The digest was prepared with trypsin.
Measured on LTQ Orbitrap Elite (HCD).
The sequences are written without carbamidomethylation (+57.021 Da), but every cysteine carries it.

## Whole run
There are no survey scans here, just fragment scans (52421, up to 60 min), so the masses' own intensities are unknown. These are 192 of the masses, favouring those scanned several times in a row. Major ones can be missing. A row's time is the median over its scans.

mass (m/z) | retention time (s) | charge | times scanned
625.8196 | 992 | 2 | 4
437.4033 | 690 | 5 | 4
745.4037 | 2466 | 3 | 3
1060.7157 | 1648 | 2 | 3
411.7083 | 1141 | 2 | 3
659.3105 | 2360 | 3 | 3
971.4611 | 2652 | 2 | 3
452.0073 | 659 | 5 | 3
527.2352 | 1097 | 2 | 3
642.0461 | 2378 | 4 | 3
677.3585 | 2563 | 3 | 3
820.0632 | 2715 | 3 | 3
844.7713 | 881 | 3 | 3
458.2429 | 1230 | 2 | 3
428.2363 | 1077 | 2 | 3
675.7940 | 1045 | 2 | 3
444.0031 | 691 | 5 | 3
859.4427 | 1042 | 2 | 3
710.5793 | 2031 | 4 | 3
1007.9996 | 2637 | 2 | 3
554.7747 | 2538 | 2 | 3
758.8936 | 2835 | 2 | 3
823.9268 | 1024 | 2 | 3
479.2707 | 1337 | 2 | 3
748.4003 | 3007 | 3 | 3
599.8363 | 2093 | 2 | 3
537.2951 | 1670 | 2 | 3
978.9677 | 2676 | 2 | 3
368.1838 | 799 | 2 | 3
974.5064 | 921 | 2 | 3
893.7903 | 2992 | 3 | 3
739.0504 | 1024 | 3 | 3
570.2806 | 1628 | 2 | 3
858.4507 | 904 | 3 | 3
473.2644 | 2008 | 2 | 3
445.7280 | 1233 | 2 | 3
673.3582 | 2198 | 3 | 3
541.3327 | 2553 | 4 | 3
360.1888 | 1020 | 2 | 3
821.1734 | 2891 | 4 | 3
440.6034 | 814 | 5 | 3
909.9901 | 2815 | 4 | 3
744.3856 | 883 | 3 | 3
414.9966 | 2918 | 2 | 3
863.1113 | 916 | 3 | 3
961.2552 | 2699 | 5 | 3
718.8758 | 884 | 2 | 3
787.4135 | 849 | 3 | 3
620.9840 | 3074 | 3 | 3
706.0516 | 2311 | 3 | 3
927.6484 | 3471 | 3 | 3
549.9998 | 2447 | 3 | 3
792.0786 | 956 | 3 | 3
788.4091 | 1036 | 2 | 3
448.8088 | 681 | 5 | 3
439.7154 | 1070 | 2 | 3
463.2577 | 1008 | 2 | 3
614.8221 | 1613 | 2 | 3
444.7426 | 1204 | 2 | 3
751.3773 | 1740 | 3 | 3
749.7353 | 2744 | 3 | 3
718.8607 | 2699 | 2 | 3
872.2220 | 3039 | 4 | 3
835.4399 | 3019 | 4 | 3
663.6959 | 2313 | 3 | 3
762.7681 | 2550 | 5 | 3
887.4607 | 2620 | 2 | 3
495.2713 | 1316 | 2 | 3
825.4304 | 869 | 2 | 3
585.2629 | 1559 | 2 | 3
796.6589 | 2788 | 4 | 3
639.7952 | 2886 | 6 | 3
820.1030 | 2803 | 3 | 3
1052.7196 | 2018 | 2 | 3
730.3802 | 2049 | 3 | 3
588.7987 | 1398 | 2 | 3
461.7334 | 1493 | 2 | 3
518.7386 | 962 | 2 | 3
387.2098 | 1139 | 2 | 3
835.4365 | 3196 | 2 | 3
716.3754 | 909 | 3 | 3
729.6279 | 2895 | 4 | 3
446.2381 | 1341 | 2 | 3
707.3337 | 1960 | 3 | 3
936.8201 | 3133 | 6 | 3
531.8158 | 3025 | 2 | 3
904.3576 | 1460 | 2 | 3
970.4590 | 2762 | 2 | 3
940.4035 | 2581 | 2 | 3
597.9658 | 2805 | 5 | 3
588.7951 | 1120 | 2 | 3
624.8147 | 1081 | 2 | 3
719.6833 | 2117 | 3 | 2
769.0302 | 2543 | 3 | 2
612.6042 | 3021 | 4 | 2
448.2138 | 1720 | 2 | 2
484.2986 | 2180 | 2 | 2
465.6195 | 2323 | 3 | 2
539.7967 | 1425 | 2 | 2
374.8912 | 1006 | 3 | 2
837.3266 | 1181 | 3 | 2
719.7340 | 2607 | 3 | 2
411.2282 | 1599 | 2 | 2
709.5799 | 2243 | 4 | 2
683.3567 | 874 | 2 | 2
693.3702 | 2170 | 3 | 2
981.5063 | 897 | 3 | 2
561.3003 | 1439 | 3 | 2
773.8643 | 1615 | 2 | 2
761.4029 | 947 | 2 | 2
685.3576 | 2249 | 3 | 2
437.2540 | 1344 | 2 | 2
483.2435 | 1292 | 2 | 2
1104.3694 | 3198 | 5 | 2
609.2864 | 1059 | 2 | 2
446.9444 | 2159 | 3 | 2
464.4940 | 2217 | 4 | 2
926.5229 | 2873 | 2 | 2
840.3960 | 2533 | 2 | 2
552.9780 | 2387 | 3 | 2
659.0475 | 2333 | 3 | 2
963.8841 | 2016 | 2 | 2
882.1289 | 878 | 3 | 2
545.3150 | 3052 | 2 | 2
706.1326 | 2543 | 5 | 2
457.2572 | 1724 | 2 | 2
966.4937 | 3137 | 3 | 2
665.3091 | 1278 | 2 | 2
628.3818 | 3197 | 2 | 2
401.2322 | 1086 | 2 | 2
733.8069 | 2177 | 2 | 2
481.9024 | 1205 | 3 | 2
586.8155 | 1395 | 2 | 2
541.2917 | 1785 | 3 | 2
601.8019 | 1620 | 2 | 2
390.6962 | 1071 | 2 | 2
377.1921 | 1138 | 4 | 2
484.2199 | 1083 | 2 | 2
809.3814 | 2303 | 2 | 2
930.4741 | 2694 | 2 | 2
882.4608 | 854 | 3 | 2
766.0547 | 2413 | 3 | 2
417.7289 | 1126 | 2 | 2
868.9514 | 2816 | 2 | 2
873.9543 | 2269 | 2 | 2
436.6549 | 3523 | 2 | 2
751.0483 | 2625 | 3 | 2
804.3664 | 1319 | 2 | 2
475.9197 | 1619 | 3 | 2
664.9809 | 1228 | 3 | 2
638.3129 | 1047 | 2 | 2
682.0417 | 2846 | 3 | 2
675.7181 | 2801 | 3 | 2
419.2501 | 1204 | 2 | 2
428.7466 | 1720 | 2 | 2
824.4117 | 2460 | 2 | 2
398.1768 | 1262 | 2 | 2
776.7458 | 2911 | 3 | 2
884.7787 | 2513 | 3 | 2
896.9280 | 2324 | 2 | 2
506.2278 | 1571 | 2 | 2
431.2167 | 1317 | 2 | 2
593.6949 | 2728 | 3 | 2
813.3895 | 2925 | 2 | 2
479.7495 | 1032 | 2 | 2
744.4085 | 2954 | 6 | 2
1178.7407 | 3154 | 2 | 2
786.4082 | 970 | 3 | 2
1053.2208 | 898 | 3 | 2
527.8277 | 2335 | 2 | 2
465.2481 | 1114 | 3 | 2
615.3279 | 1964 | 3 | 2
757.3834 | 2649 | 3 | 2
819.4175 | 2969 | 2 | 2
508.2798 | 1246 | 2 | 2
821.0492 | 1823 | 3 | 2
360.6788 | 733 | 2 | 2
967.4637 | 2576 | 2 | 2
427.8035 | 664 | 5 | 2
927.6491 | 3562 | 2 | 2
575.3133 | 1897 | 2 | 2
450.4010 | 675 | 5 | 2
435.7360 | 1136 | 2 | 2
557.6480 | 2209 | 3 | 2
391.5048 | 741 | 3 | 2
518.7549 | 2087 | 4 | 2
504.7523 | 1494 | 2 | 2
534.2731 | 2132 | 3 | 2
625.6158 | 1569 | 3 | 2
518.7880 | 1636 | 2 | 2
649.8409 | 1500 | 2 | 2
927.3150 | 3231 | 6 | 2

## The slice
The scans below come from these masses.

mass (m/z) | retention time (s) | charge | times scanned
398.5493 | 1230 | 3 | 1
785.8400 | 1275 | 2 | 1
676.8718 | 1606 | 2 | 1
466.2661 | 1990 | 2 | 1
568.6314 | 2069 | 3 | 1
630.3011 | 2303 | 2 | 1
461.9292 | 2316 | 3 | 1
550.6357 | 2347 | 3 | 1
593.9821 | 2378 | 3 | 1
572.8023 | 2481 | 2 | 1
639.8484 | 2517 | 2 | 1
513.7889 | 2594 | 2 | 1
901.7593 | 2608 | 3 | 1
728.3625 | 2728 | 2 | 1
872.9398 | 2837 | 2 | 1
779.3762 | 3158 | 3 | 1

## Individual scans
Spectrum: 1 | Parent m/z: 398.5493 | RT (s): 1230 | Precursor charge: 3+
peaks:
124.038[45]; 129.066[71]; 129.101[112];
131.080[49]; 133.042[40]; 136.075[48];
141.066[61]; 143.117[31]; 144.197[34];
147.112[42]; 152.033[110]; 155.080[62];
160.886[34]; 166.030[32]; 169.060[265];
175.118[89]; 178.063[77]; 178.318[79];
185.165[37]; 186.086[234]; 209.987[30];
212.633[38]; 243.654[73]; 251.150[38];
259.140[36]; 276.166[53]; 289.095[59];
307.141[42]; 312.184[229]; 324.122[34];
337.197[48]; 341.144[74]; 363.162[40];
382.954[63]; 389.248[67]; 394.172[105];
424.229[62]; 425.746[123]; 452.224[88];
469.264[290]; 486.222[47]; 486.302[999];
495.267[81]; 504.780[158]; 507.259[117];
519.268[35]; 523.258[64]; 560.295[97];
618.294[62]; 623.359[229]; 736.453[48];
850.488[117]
What it could be:
* GQASGGLHPITR (confident)
Peak assignments: [(169.060, "b2-NH3"), (175.118, "y1"), (186.086, "b2"), (243.654, "y4²⁺"), (251.150, "internal-LH"), (259.140, "y2-NH3"), (276.166, "y2"), (312.184, "y5²⁺"), (389.248, "y3"), (425.746, "y8²⁺"), (469.264, "y9²⁺"), (486.302, "y4"), (504.780, "y10²⁺"), (560.295, "y11-NH3²⁺"), (623.359, "y5"), (736.453, "y6"), (850.488, "y8")]

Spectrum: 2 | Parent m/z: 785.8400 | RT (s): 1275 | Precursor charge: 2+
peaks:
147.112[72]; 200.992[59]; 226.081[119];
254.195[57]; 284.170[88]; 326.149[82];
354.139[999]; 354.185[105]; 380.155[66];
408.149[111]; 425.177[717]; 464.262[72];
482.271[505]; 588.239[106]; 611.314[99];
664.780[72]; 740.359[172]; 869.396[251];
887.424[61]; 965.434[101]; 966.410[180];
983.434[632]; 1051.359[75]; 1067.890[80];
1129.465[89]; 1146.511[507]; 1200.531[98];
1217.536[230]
What it could be:
* [-17.0265]-QNQAYNEEEPTHK (confident)
Peak assignments: [(147.112, "y1"), (226.081, "b2"), (284.170, "y2"), (326.149, "a3"), (354.139, "b3"), (408.149, "b4-NH3"), (425.177, "b4"), (464.262, "y4-H2O"), (482.271, "y4"), (588.239, "b5"), (611.314, "y5"), (664.780, "y11-NH3²⁺"), (740.359, "y6"), (869.396, "y7"), (965.434, "y8-H2O"), (966.410, "y8-NH3"), (983.434, "y8"), (1129.465, "y9-NH3"), (1146.511, "y9"), (1217.536, "y10")]

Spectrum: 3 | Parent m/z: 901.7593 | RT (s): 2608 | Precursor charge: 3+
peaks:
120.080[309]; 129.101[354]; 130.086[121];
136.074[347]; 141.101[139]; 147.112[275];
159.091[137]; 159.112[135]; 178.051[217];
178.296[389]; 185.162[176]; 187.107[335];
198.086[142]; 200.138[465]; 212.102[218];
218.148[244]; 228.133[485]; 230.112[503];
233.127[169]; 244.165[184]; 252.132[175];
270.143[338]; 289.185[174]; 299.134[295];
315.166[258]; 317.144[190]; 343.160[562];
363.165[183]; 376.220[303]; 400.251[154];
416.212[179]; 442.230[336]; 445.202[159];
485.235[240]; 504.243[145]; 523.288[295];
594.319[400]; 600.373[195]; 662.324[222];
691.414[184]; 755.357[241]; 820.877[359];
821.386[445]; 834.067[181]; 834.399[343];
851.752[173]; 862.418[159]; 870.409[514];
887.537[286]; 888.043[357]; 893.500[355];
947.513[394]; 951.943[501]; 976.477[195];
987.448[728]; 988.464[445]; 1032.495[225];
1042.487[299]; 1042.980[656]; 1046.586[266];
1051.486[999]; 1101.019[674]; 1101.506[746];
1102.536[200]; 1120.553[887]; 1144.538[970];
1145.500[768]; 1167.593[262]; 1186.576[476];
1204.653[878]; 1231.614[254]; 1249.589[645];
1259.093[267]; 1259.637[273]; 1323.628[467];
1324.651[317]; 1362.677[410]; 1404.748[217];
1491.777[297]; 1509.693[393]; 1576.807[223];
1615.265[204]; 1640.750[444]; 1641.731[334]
What it could be:
* VSTQSVQAYVMGEHGDSSFVAFSAAK (confident)
Peak assignments: [(120.080, "imm(F)"), (129.101, "y1-H2O"), (130.086, "y1-NH3"), (136.074, "imm(Y)"), (147.112, "y1"), (159.112, "a2"), (187.107, "b2"), (200.138, "y2-H2O"), (212.102, "internal-TQ-H2O"), (218.148, "y2"), (228.133, "internal-VQ"), (230.112, "internal-TQ"), (270.143, "b3-H2O"), (289.185, "y3"), (299.134, "internal-STQ-H2O"), (315.166, "internal-QSV"), (317.144, "internal-STQ"), (363.165, "internal-QAY"), (376.220, "y4"), (416.212, "b4"), (485.235, "b5-H2O"), (523.288, "y5"), (594.319, "y6"), (662.324, "y13²⁺"), (755.357, "y15²⁺"), (820.877, "y16²⁺"), (821.386, "y16²⁺ isotope"), (870.409, "y17²⁺"), (951.943, "y18²⁺"), (987.448, "y19²⁺"), (1042.487, "y20-H2O²⁺"), (1042.980, "y20-NH3²⁺"), (1051.486, "y20²⁺"), (1101.019, "y21²⁺"), (1144.538, "y22²⁺"), (1186.576, "y12"), (1259.093, "y24²⁺"), (1323.628, "y13"), (1509.693, "y15"), (1640.750, "y16")]

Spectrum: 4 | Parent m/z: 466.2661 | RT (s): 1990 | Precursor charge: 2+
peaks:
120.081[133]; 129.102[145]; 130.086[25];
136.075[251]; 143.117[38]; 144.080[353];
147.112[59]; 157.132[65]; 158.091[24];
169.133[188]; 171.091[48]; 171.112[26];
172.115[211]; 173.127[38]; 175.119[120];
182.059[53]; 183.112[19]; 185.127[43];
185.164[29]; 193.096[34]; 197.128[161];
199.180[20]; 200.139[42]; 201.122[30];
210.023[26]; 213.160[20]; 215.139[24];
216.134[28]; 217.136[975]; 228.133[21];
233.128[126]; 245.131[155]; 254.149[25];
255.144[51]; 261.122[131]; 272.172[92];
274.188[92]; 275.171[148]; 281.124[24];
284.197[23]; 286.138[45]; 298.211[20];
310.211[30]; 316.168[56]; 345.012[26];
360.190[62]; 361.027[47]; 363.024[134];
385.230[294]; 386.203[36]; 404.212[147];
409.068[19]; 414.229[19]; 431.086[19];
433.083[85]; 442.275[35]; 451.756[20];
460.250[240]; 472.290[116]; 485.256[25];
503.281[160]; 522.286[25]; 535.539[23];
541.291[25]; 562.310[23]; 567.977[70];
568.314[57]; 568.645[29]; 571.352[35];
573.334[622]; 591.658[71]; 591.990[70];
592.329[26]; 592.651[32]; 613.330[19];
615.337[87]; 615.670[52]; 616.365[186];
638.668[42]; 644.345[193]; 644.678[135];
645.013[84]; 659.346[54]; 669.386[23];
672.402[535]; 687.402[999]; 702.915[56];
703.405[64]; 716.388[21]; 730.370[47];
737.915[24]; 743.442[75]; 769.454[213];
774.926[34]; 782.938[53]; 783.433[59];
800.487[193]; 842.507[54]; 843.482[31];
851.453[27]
What it could be:
* MIALVEGAK (confident)
Peak assignments: [(129.102, "y1-H2O"), (130.086, "y1-NH3"), (147.112, "y1"), (200.139, "y2-H2O"), (201.122, "y2-NH3"), (217.136, "a2"), (245.131, "b2"), (275.171, "y3"), (284.197, "internal-ALV"), (286.138, "internal-VEG"), (298.211, "internal-IAL"), (316.168, "b3"), (386.203, "y4-H2O"), (404.212, "y4"), (503.281, "y5"), (616.365, "y6"), (669.386, "y7-H2O"), (687.402, "y7"), (800.487, "y8")]

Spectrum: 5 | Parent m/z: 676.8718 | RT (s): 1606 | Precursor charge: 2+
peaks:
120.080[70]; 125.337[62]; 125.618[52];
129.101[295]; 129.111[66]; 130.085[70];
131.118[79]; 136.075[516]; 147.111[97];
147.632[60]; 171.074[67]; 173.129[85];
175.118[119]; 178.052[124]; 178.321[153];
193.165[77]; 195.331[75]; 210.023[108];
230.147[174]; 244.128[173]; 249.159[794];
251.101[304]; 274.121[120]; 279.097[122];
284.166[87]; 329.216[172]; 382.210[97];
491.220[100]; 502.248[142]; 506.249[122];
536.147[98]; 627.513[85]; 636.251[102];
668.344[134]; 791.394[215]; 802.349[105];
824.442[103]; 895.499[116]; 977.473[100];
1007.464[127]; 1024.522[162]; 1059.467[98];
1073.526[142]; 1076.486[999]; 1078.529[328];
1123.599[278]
What it could be:
* TKVEAFQTTISK (leaning)
Peak assignments: [(120.080, "imm(F)"), (129.101, "y1-H2O"), (130.085, "y1-NH3"), (147.111, "y1"), (230.147, "b2"), (329.216, "b3"), (668.344, "prec-NH3²⁺"), (824.442, "y7"), (1024.522, "y9"), (1123.599, "y10")]

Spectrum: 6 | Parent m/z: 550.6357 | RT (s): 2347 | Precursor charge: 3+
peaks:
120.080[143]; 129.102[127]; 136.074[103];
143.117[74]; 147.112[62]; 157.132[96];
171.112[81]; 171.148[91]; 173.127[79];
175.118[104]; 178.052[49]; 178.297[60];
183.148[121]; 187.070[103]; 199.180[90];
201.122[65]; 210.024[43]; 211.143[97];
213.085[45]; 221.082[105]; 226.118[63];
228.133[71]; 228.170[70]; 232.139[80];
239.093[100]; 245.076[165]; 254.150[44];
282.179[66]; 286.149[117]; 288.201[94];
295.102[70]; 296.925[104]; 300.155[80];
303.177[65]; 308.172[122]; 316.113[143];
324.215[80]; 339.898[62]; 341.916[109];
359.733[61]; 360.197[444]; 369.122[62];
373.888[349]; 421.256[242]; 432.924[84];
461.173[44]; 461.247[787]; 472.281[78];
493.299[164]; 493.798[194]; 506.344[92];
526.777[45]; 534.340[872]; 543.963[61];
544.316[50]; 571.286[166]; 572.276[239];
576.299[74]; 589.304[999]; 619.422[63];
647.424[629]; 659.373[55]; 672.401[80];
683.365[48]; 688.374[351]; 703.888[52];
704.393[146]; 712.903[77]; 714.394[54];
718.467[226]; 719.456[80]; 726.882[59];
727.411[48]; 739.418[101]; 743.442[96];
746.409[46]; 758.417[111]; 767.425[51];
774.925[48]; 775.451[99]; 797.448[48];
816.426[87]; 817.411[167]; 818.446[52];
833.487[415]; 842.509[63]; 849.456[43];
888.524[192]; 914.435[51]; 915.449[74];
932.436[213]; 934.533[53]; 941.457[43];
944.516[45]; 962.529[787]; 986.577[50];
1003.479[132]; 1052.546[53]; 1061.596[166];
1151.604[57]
What it could be:
* HGILLIADEVQTGAGR (confident)
Peak assignments: [(143.117, "internal-GI-CO"), (171.112, "internal-GI"), (175.118, "y1"), (187.070, "internal-AD"), (228.133, "internal-VQ"), (232.139, "y2"), (245.076, "internal-DE"), (286.149, "y3-NH3"), (300.155, "internal-IAD"), (303.177, "y3"), (308.172, "b3"), (316.113, "internal-ADE"), (324.215, "b6²⁺"), (359.733, "b7²⁺"), (360.197, "y4"), (421.256, "b4"), (461.247, "y5"), (506.344, "a5"), (534.340, "b5"), (572.276, "y6-NH3"), (589.304, "y6"), (647.424, "b6"), (688.374, "y7"), (718.467, "b7"), (817.411, "y8"), (833.487, "b8"), (914.435, "y9-H2O"), (932.436, "y9"), (934.533, "a9"), (944.516, "b9-H2O"), (962.529, "b9"), (1003.479, "y10"), (1061.596, "b10")]

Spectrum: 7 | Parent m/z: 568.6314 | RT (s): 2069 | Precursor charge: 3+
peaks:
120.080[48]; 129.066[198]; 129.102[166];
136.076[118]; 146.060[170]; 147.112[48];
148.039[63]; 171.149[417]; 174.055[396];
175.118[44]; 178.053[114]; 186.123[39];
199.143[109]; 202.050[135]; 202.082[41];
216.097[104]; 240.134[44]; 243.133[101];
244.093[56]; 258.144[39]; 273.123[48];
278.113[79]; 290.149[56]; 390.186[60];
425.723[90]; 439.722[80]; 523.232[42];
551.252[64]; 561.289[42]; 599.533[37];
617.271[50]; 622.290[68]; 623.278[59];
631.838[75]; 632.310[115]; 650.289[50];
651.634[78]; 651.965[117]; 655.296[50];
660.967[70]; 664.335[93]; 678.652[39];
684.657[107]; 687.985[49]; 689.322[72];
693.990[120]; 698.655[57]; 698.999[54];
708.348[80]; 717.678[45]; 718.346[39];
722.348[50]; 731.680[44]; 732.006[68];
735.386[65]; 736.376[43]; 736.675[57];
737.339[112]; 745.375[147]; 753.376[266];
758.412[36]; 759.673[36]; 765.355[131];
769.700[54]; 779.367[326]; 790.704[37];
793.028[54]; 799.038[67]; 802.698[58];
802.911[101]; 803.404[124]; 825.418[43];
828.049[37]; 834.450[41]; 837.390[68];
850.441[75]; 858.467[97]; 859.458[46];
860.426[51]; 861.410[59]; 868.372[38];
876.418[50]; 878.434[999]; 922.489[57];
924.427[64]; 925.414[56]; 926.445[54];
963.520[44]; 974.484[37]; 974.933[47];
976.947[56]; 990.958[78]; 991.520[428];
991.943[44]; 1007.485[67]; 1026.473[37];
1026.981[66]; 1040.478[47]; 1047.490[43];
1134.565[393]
What it could be:
* VVNEKPLSEFADVEK (confident)
Peak assignments: [(120.080, "imm(F)"), (129.102, "y1-H2O"), (147.112, "y1"), (171.149, "a2"), (199.143, "b2"), (258.144, "y2-H2O"), (561.289, "y5"), (631.838, "y11²⁺"), (708.348, "y6"), (753.376, "y13²⁺"), (802.911, "y14²⁺"), (837.390, "y7"), (924.427, "y8"), (1134.565, "y10")]

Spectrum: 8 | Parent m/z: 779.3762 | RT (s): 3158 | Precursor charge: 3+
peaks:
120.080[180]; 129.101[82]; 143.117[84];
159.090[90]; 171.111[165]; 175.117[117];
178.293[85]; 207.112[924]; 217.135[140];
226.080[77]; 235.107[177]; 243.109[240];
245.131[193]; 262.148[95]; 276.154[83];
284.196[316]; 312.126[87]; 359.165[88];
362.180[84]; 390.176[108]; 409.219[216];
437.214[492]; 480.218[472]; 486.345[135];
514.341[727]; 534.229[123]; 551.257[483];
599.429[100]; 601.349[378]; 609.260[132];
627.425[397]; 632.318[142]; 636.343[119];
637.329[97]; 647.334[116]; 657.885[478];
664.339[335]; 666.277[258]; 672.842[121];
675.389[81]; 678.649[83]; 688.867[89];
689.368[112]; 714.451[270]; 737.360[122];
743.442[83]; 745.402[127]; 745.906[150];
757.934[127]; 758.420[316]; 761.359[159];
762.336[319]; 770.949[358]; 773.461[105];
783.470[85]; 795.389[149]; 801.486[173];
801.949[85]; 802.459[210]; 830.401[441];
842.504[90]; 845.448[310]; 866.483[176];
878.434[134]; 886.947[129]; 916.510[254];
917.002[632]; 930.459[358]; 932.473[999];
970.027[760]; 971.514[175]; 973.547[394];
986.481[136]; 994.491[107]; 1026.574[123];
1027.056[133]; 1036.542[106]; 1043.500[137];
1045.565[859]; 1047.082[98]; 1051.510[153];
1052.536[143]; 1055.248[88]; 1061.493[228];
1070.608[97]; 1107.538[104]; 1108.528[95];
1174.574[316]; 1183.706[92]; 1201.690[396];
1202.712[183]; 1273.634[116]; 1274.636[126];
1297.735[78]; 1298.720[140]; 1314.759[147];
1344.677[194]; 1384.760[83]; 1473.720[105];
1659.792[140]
What it could be:
* SFNQSIWEAVLEHYDQIEK (confident)
Peak assignments: [(120.080, "imm(F)"), (129.101, "y1-H2O"), (159.090, "imm(W)"), (207.112, "a2"), (235.107, "b2"), (276.154, "y2"), (284.196, "internal-AVL"), (390.176, "internal-FNQ"), (632.318, "y5"), (637.329, "y10²⁺"), (672.842, "y11²⁺"), (737.360, "y12²⁺"), (795.389, "y6"), (830.401, "y13²⁺"), (878.434, "y14-NH3²⁺"), (886.947, "y14²⁺"), (930.459, "y15²⁺"), (994.491, "y16²⁺"), (1051.510, "y17²⁺"), (1061.493, "y8"), (1174.574, "y9"), (1273.634, "y10"), (1274.636, "y10 isotope"), (1344.677, "y11"), (1473.720, "y12"), (1659.792, "y13")]

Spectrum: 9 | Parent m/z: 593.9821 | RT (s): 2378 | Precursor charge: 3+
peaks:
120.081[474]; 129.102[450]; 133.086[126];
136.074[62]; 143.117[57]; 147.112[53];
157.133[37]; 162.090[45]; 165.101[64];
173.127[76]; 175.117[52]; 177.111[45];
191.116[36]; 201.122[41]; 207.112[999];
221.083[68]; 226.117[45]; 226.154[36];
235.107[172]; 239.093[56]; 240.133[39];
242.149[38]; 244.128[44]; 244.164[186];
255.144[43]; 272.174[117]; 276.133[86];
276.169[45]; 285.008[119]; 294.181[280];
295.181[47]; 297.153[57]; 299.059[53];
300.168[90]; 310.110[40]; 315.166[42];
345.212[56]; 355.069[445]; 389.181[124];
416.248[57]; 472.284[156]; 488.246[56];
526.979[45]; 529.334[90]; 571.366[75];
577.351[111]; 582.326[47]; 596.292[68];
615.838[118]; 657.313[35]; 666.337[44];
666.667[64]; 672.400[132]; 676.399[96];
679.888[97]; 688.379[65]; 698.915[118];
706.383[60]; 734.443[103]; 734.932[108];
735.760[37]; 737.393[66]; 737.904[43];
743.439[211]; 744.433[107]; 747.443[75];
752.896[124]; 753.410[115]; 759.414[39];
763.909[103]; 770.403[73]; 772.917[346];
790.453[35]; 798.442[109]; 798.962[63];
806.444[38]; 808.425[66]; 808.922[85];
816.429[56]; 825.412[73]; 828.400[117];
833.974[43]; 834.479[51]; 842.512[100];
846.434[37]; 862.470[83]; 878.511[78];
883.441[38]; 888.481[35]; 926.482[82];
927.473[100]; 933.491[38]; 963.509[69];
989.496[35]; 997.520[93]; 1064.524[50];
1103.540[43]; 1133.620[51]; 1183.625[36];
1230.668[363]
What it could be:
* SFADKPGLTDAFIATPK as its M+1 isotope (confident)
Peak assignments: [(120.081, "imm(F)"), (129.102, "y1-H2O"), (147.112, "y1"), (207.112, "a2"), (226.154, "y2-H2O"), (235.107, "b2"), (244.164, "y2"), (315.166, "internal-ADK"), (345.212, "y3"), (416.248, "y4"), (529.334, "y5"), (615.838, "y12²⁺"), (676.399, "y6"), (679.888, "y13²⁺"), (737.393, "y14²⁺"), (747.443, "y7"), (763.909, "y15-H2O²⁺"), (772.917, "y15²⁺"), (816.429, "b8"), (862.470, "y8"), (963.509, "y9"), (1103.540, "b11"), (1133.620, "y11"), (1230.668, "y12")]

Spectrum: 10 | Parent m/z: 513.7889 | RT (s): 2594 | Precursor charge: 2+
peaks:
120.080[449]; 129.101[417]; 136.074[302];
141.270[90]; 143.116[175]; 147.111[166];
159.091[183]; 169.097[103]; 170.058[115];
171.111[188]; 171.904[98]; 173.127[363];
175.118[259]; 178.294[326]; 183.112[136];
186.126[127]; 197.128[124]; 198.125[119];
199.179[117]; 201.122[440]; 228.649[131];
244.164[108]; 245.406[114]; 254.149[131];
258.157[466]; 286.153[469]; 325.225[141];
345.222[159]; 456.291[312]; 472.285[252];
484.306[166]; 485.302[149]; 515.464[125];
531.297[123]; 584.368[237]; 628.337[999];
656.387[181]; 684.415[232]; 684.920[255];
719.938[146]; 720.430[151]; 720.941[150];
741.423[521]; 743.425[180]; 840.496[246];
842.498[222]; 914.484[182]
What it could be:
* WVLPADLGR (confident)
Peak assignments: [(159.091, "imm(W)"), (175.118, "y1"), (258.157, "a2"), (286.153, "b2"), (345.222, "y3"), (628.337, "y6"), (741.423, "y7"), (840.496, "y8")]

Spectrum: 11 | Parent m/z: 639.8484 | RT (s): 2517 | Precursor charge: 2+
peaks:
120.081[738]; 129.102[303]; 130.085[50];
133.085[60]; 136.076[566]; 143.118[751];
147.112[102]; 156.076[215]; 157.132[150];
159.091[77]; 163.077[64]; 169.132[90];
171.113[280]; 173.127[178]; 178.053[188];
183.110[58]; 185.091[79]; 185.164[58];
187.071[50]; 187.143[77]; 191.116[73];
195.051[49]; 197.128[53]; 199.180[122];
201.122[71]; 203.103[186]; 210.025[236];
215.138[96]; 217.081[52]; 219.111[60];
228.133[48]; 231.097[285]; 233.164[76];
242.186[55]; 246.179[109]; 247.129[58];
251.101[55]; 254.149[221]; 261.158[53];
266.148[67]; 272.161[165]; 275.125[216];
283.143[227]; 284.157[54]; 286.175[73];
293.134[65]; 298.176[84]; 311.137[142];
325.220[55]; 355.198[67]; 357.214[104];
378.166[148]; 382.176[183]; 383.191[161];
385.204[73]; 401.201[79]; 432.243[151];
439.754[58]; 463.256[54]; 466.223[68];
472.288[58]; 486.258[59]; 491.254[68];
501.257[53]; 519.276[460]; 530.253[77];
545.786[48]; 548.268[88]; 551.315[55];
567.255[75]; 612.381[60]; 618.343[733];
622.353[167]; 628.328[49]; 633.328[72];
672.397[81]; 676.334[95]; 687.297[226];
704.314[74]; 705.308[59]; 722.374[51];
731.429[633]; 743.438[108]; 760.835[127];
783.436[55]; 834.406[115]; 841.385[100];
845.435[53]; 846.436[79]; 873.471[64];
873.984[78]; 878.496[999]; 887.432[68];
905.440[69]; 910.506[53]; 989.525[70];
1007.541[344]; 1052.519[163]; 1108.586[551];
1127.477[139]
What it could be:
* GITEFIVSGEVK (confident)
Peak assignments: [(120.081, "imm(F)"), (129.102, "y1-H2O"), (130.085, "y1-NH3"), (143.118, "a2"), (147.112, "y1"), (171.113, "b2"), (187.071, "internal-GE"), (187.143, "internal-IT-CO"), (197.128, "internal-IT-H2O"), (203.103, "internal-TE-CO"), (215.138, "internal-IT"), (231.097, "internal-TE"), (233.164, "internal-FI-CO"), (246.179, "y2"), (254.149, "b3-H2O"), (261.158, "internal-FI"), (272.161, "b3"), (357.214, "y3-H2O"), (378.166, "internal-TEF"), (383.191, "b4-H2O"), (401.201, "b4"), (432.243, "y4"), (439.754, "y8²⁺"), (519.276, "y5"), (530.253, "b5-H2O"), (545.786, "y10-H2O²⁺"), (548.268, "b5"), (618.343, "y6"), (731.429, "y7"), (878.496, "y8"), (989.525, "y9-H2O"), (1007.541, "y9"), (1108.586, "y10")]

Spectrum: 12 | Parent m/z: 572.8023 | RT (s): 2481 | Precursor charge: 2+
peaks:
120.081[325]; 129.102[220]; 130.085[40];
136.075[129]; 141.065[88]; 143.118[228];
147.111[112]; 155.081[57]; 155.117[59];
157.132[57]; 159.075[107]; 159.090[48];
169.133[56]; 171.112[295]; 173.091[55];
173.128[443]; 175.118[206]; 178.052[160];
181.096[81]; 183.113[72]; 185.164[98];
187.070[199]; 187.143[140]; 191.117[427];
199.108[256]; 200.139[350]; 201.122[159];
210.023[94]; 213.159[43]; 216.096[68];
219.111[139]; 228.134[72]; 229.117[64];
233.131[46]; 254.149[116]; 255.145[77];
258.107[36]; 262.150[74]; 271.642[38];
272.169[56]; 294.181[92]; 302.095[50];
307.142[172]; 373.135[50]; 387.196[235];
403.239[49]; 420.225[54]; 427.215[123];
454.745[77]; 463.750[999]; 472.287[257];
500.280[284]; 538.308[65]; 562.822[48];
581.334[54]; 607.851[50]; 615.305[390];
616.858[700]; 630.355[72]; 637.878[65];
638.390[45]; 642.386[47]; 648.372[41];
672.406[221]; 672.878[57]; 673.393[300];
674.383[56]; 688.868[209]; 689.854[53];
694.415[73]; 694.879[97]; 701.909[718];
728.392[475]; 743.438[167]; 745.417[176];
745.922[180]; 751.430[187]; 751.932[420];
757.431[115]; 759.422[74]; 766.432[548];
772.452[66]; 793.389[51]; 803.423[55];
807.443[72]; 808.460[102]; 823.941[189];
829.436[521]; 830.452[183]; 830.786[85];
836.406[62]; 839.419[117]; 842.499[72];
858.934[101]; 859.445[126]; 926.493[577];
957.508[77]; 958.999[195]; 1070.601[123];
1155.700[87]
What it could be:
* AFPTIDIPDR (confident)
Peak assignments: [(120.081, "imm(F)"), (175.118, "y1"), (191.117, "a2"), (219.111, "b2"), (387.196, "y3"), (427.215, "internal-PTID"), (454.745, "y8-H2O²⁺"), (463.750, "y8²⁺"), (500.280, "y4"), (615.305, "y5"), (728.392, "y6"), (829.436, "y7"), (926.493, "y8")]

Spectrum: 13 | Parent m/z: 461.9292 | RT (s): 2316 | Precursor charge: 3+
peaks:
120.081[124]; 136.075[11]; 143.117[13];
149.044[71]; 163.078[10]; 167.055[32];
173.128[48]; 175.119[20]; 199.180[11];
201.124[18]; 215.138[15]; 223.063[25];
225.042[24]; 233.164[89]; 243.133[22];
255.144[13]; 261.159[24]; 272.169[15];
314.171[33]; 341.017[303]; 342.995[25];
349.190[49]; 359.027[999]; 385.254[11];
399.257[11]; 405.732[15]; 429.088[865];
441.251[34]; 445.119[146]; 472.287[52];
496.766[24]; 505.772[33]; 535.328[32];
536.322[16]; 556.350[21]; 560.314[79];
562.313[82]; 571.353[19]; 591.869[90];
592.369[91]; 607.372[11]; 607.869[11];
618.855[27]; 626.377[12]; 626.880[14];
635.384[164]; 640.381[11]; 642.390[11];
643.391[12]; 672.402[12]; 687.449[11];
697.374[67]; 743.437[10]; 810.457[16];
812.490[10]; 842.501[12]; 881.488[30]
What it could be:
* FLLEALHGQVTR (confident)
Peak assignments: [(120.081, "imm(F)"), (175.119, "y1"), (233.164, "a2"), (261.159, "b2"), (349.190, "y6²⁺"), (405.732, "y7²⁺"), (441.251, "b8²⁺"), (496.766, "b9-NH3²⁺"), (505.772, "y9²⁺"), (560.314, "y5"), (562.313, "y10²⁺"), (618.855, "y11²⁺"), (697.374, "y6"), (810.457, "y7"), (881.488, "b8")]

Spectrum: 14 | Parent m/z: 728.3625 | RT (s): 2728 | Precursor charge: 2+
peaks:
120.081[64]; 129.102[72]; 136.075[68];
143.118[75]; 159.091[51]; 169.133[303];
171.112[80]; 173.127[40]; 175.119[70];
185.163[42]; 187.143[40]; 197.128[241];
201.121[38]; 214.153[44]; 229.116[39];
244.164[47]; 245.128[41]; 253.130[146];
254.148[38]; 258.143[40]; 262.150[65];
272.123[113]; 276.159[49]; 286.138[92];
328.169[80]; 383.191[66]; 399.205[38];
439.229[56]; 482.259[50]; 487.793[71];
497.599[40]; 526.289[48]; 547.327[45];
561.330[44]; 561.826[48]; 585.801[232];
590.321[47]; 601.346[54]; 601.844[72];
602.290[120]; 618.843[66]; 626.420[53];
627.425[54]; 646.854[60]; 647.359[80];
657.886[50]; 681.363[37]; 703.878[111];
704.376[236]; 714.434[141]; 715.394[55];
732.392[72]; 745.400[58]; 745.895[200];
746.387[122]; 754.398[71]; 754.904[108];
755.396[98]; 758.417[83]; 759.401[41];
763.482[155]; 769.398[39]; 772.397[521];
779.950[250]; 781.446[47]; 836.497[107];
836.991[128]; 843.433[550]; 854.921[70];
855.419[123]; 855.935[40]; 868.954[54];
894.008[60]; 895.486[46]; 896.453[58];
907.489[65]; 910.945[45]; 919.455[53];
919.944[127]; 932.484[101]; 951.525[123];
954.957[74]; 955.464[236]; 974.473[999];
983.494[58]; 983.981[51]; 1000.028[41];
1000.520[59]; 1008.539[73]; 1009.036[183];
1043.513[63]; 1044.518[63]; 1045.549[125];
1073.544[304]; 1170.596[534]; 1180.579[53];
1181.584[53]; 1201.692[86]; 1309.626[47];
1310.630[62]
What it could be:
* GDLPVMAGLYYTR (fairly confident)
Peak assignments: [(136.075, "imm(Y)"), (175.119, "y1"), (258.143, "a3"), (286.138, "b3"), (328.169, "internal-PVM"), (383.191, "b4"), (399.205, "internal-PVMA"), (439.229, "y3"), (482.259, "b5"), (585.801, "y10²⁺"), (602.290, "y4"), (772.397, "y6"), (843.433, "y7"), (974.473, "y8"), (1073.544, "y9"), (1170.596, "y10")]

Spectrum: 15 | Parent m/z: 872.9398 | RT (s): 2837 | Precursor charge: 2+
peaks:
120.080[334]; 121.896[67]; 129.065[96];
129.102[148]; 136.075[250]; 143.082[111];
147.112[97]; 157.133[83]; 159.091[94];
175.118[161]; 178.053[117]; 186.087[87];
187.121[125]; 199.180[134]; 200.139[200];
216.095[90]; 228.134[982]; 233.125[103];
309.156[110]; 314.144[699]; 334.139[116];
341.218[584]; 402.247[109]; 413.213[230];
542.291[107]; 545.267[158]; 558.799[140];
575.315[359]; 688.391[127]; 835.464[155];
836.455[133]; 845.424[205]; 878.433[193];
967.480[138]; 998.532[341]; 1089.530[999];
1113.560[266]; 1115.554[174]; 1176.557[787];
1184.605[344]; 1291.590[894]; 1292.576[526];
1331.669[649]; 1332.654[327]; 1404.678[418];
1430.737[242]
What it could be:
* LNLLDSPFAEQDLNR (fairly confident)
Peak assignments: [(120.080, "imm(F)"), (175.118, "y1"), (200.139, "a2"), (228.134, "b2"), (341.218, "b3"), (402.247, "y3"), (545.267, "y9²⁺"), (845.424, "y7"), (1089.530, "y9"), (1176.557, "y10"), (1291.590, "y11"), (1404.678, "y12")]
Probable second peptide in the scan: NAQVFADYFLSQNVK [z=2] - y1 147.112, b2 186.087, b3 314.144, b4 413.213, y5 575.315, y7 835.464, y8 998.532, y9 1113.560, y11 1331.669, y12 1430.737

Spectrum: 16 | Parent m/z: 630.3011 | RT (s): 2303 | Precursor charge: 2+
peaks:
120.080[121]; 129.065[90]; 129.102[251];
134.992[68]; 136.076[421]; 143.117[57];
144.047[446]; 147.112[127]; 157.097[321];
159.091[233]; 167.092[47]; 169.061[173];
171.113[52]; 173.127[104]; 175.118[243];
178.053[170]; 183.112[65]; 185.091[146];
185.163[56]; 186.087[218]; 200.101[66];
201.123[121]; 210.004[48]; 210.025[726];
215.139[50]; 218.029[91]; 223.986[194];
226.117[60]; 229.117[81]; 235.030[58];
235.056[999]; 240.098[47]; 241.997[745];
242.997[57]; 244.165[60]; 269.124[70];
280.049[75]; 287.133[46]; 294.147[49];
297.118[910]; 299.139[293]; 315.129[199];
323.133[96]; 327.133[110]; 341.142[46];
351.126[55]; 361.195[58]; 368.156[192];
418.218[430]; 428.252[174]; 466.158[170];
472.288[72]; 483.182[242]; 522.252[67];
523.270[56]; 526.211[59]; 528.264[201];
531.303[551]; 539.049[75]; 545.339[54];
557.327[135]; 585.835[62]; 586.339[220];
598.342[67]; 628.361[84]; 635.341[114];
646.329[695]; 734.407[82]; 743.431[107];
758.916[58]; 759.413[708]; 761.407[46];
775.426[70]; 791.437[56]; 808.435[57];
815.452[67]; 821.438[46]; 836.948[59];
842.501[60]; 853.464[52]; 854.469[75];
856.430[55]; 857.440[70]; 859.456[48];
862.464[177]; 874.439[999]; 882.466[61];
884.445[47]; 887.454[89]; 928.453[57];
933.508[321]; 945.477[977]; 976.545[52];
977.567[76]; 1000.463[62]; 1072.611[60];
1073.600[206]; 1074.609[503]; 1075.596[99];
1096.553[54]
What it could be:
* EGQADLDLGWR (confident)
Peak assignments: [(159.091, "imm(W)"), (169.061, "b2-H2O"), (175.118, "y1"), (287.133, "a3"), (297.118, "b3-H2O"), (315.129, "b3"), (361.195, "y2"), (368.156, "b4-H2O"), (418.218, "y3"), (483.182, "b5-H2O"), (528.264, "y9-H2O²⁺"), (531.303, "y4"), (646.329, "y5"), (759.413, "y6"), (856.430, "y7-H2O"), (874.439, "y7"), (928.453, "y8-NH3"), (945.477, "y8")]

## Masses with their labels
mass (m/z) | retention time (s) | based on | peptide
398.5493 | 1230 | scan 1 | GQASGGLHPITR
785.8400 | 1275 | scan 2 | [-17.0265]-QNQAYNEEEPTHK
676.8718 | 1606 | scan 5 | TKVEAFQTTISK (uncertain)
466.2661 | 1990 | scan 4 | MIALVEGAK
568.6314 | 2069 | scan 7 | VVNEKPLSEFADVEK
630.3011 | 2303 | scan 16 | EGQADLDLGWR
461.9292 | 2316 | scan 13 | FLLEALHGQVTR
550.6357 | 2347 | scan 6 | HGILLIADEVQTGAGR
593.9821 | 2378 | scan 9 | SFADKPGLTDAFIATPK as its M+1 isotope
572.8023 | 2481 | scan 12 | AFPTIDIPDR
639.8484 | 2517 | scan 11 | GITEFIVSGEVK
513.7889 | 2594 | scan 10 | WVLPADLGR
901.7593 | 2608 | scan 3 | VSTQSVQAYVMGEHGDSSFVAFSAAK
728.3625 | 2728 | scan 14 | GDLPVMAGLYYTR
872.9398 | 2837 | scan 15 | LNLLDSPFAEQDLNR
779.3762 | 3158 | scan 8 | SFNQSIWEAVLEHYDQIEK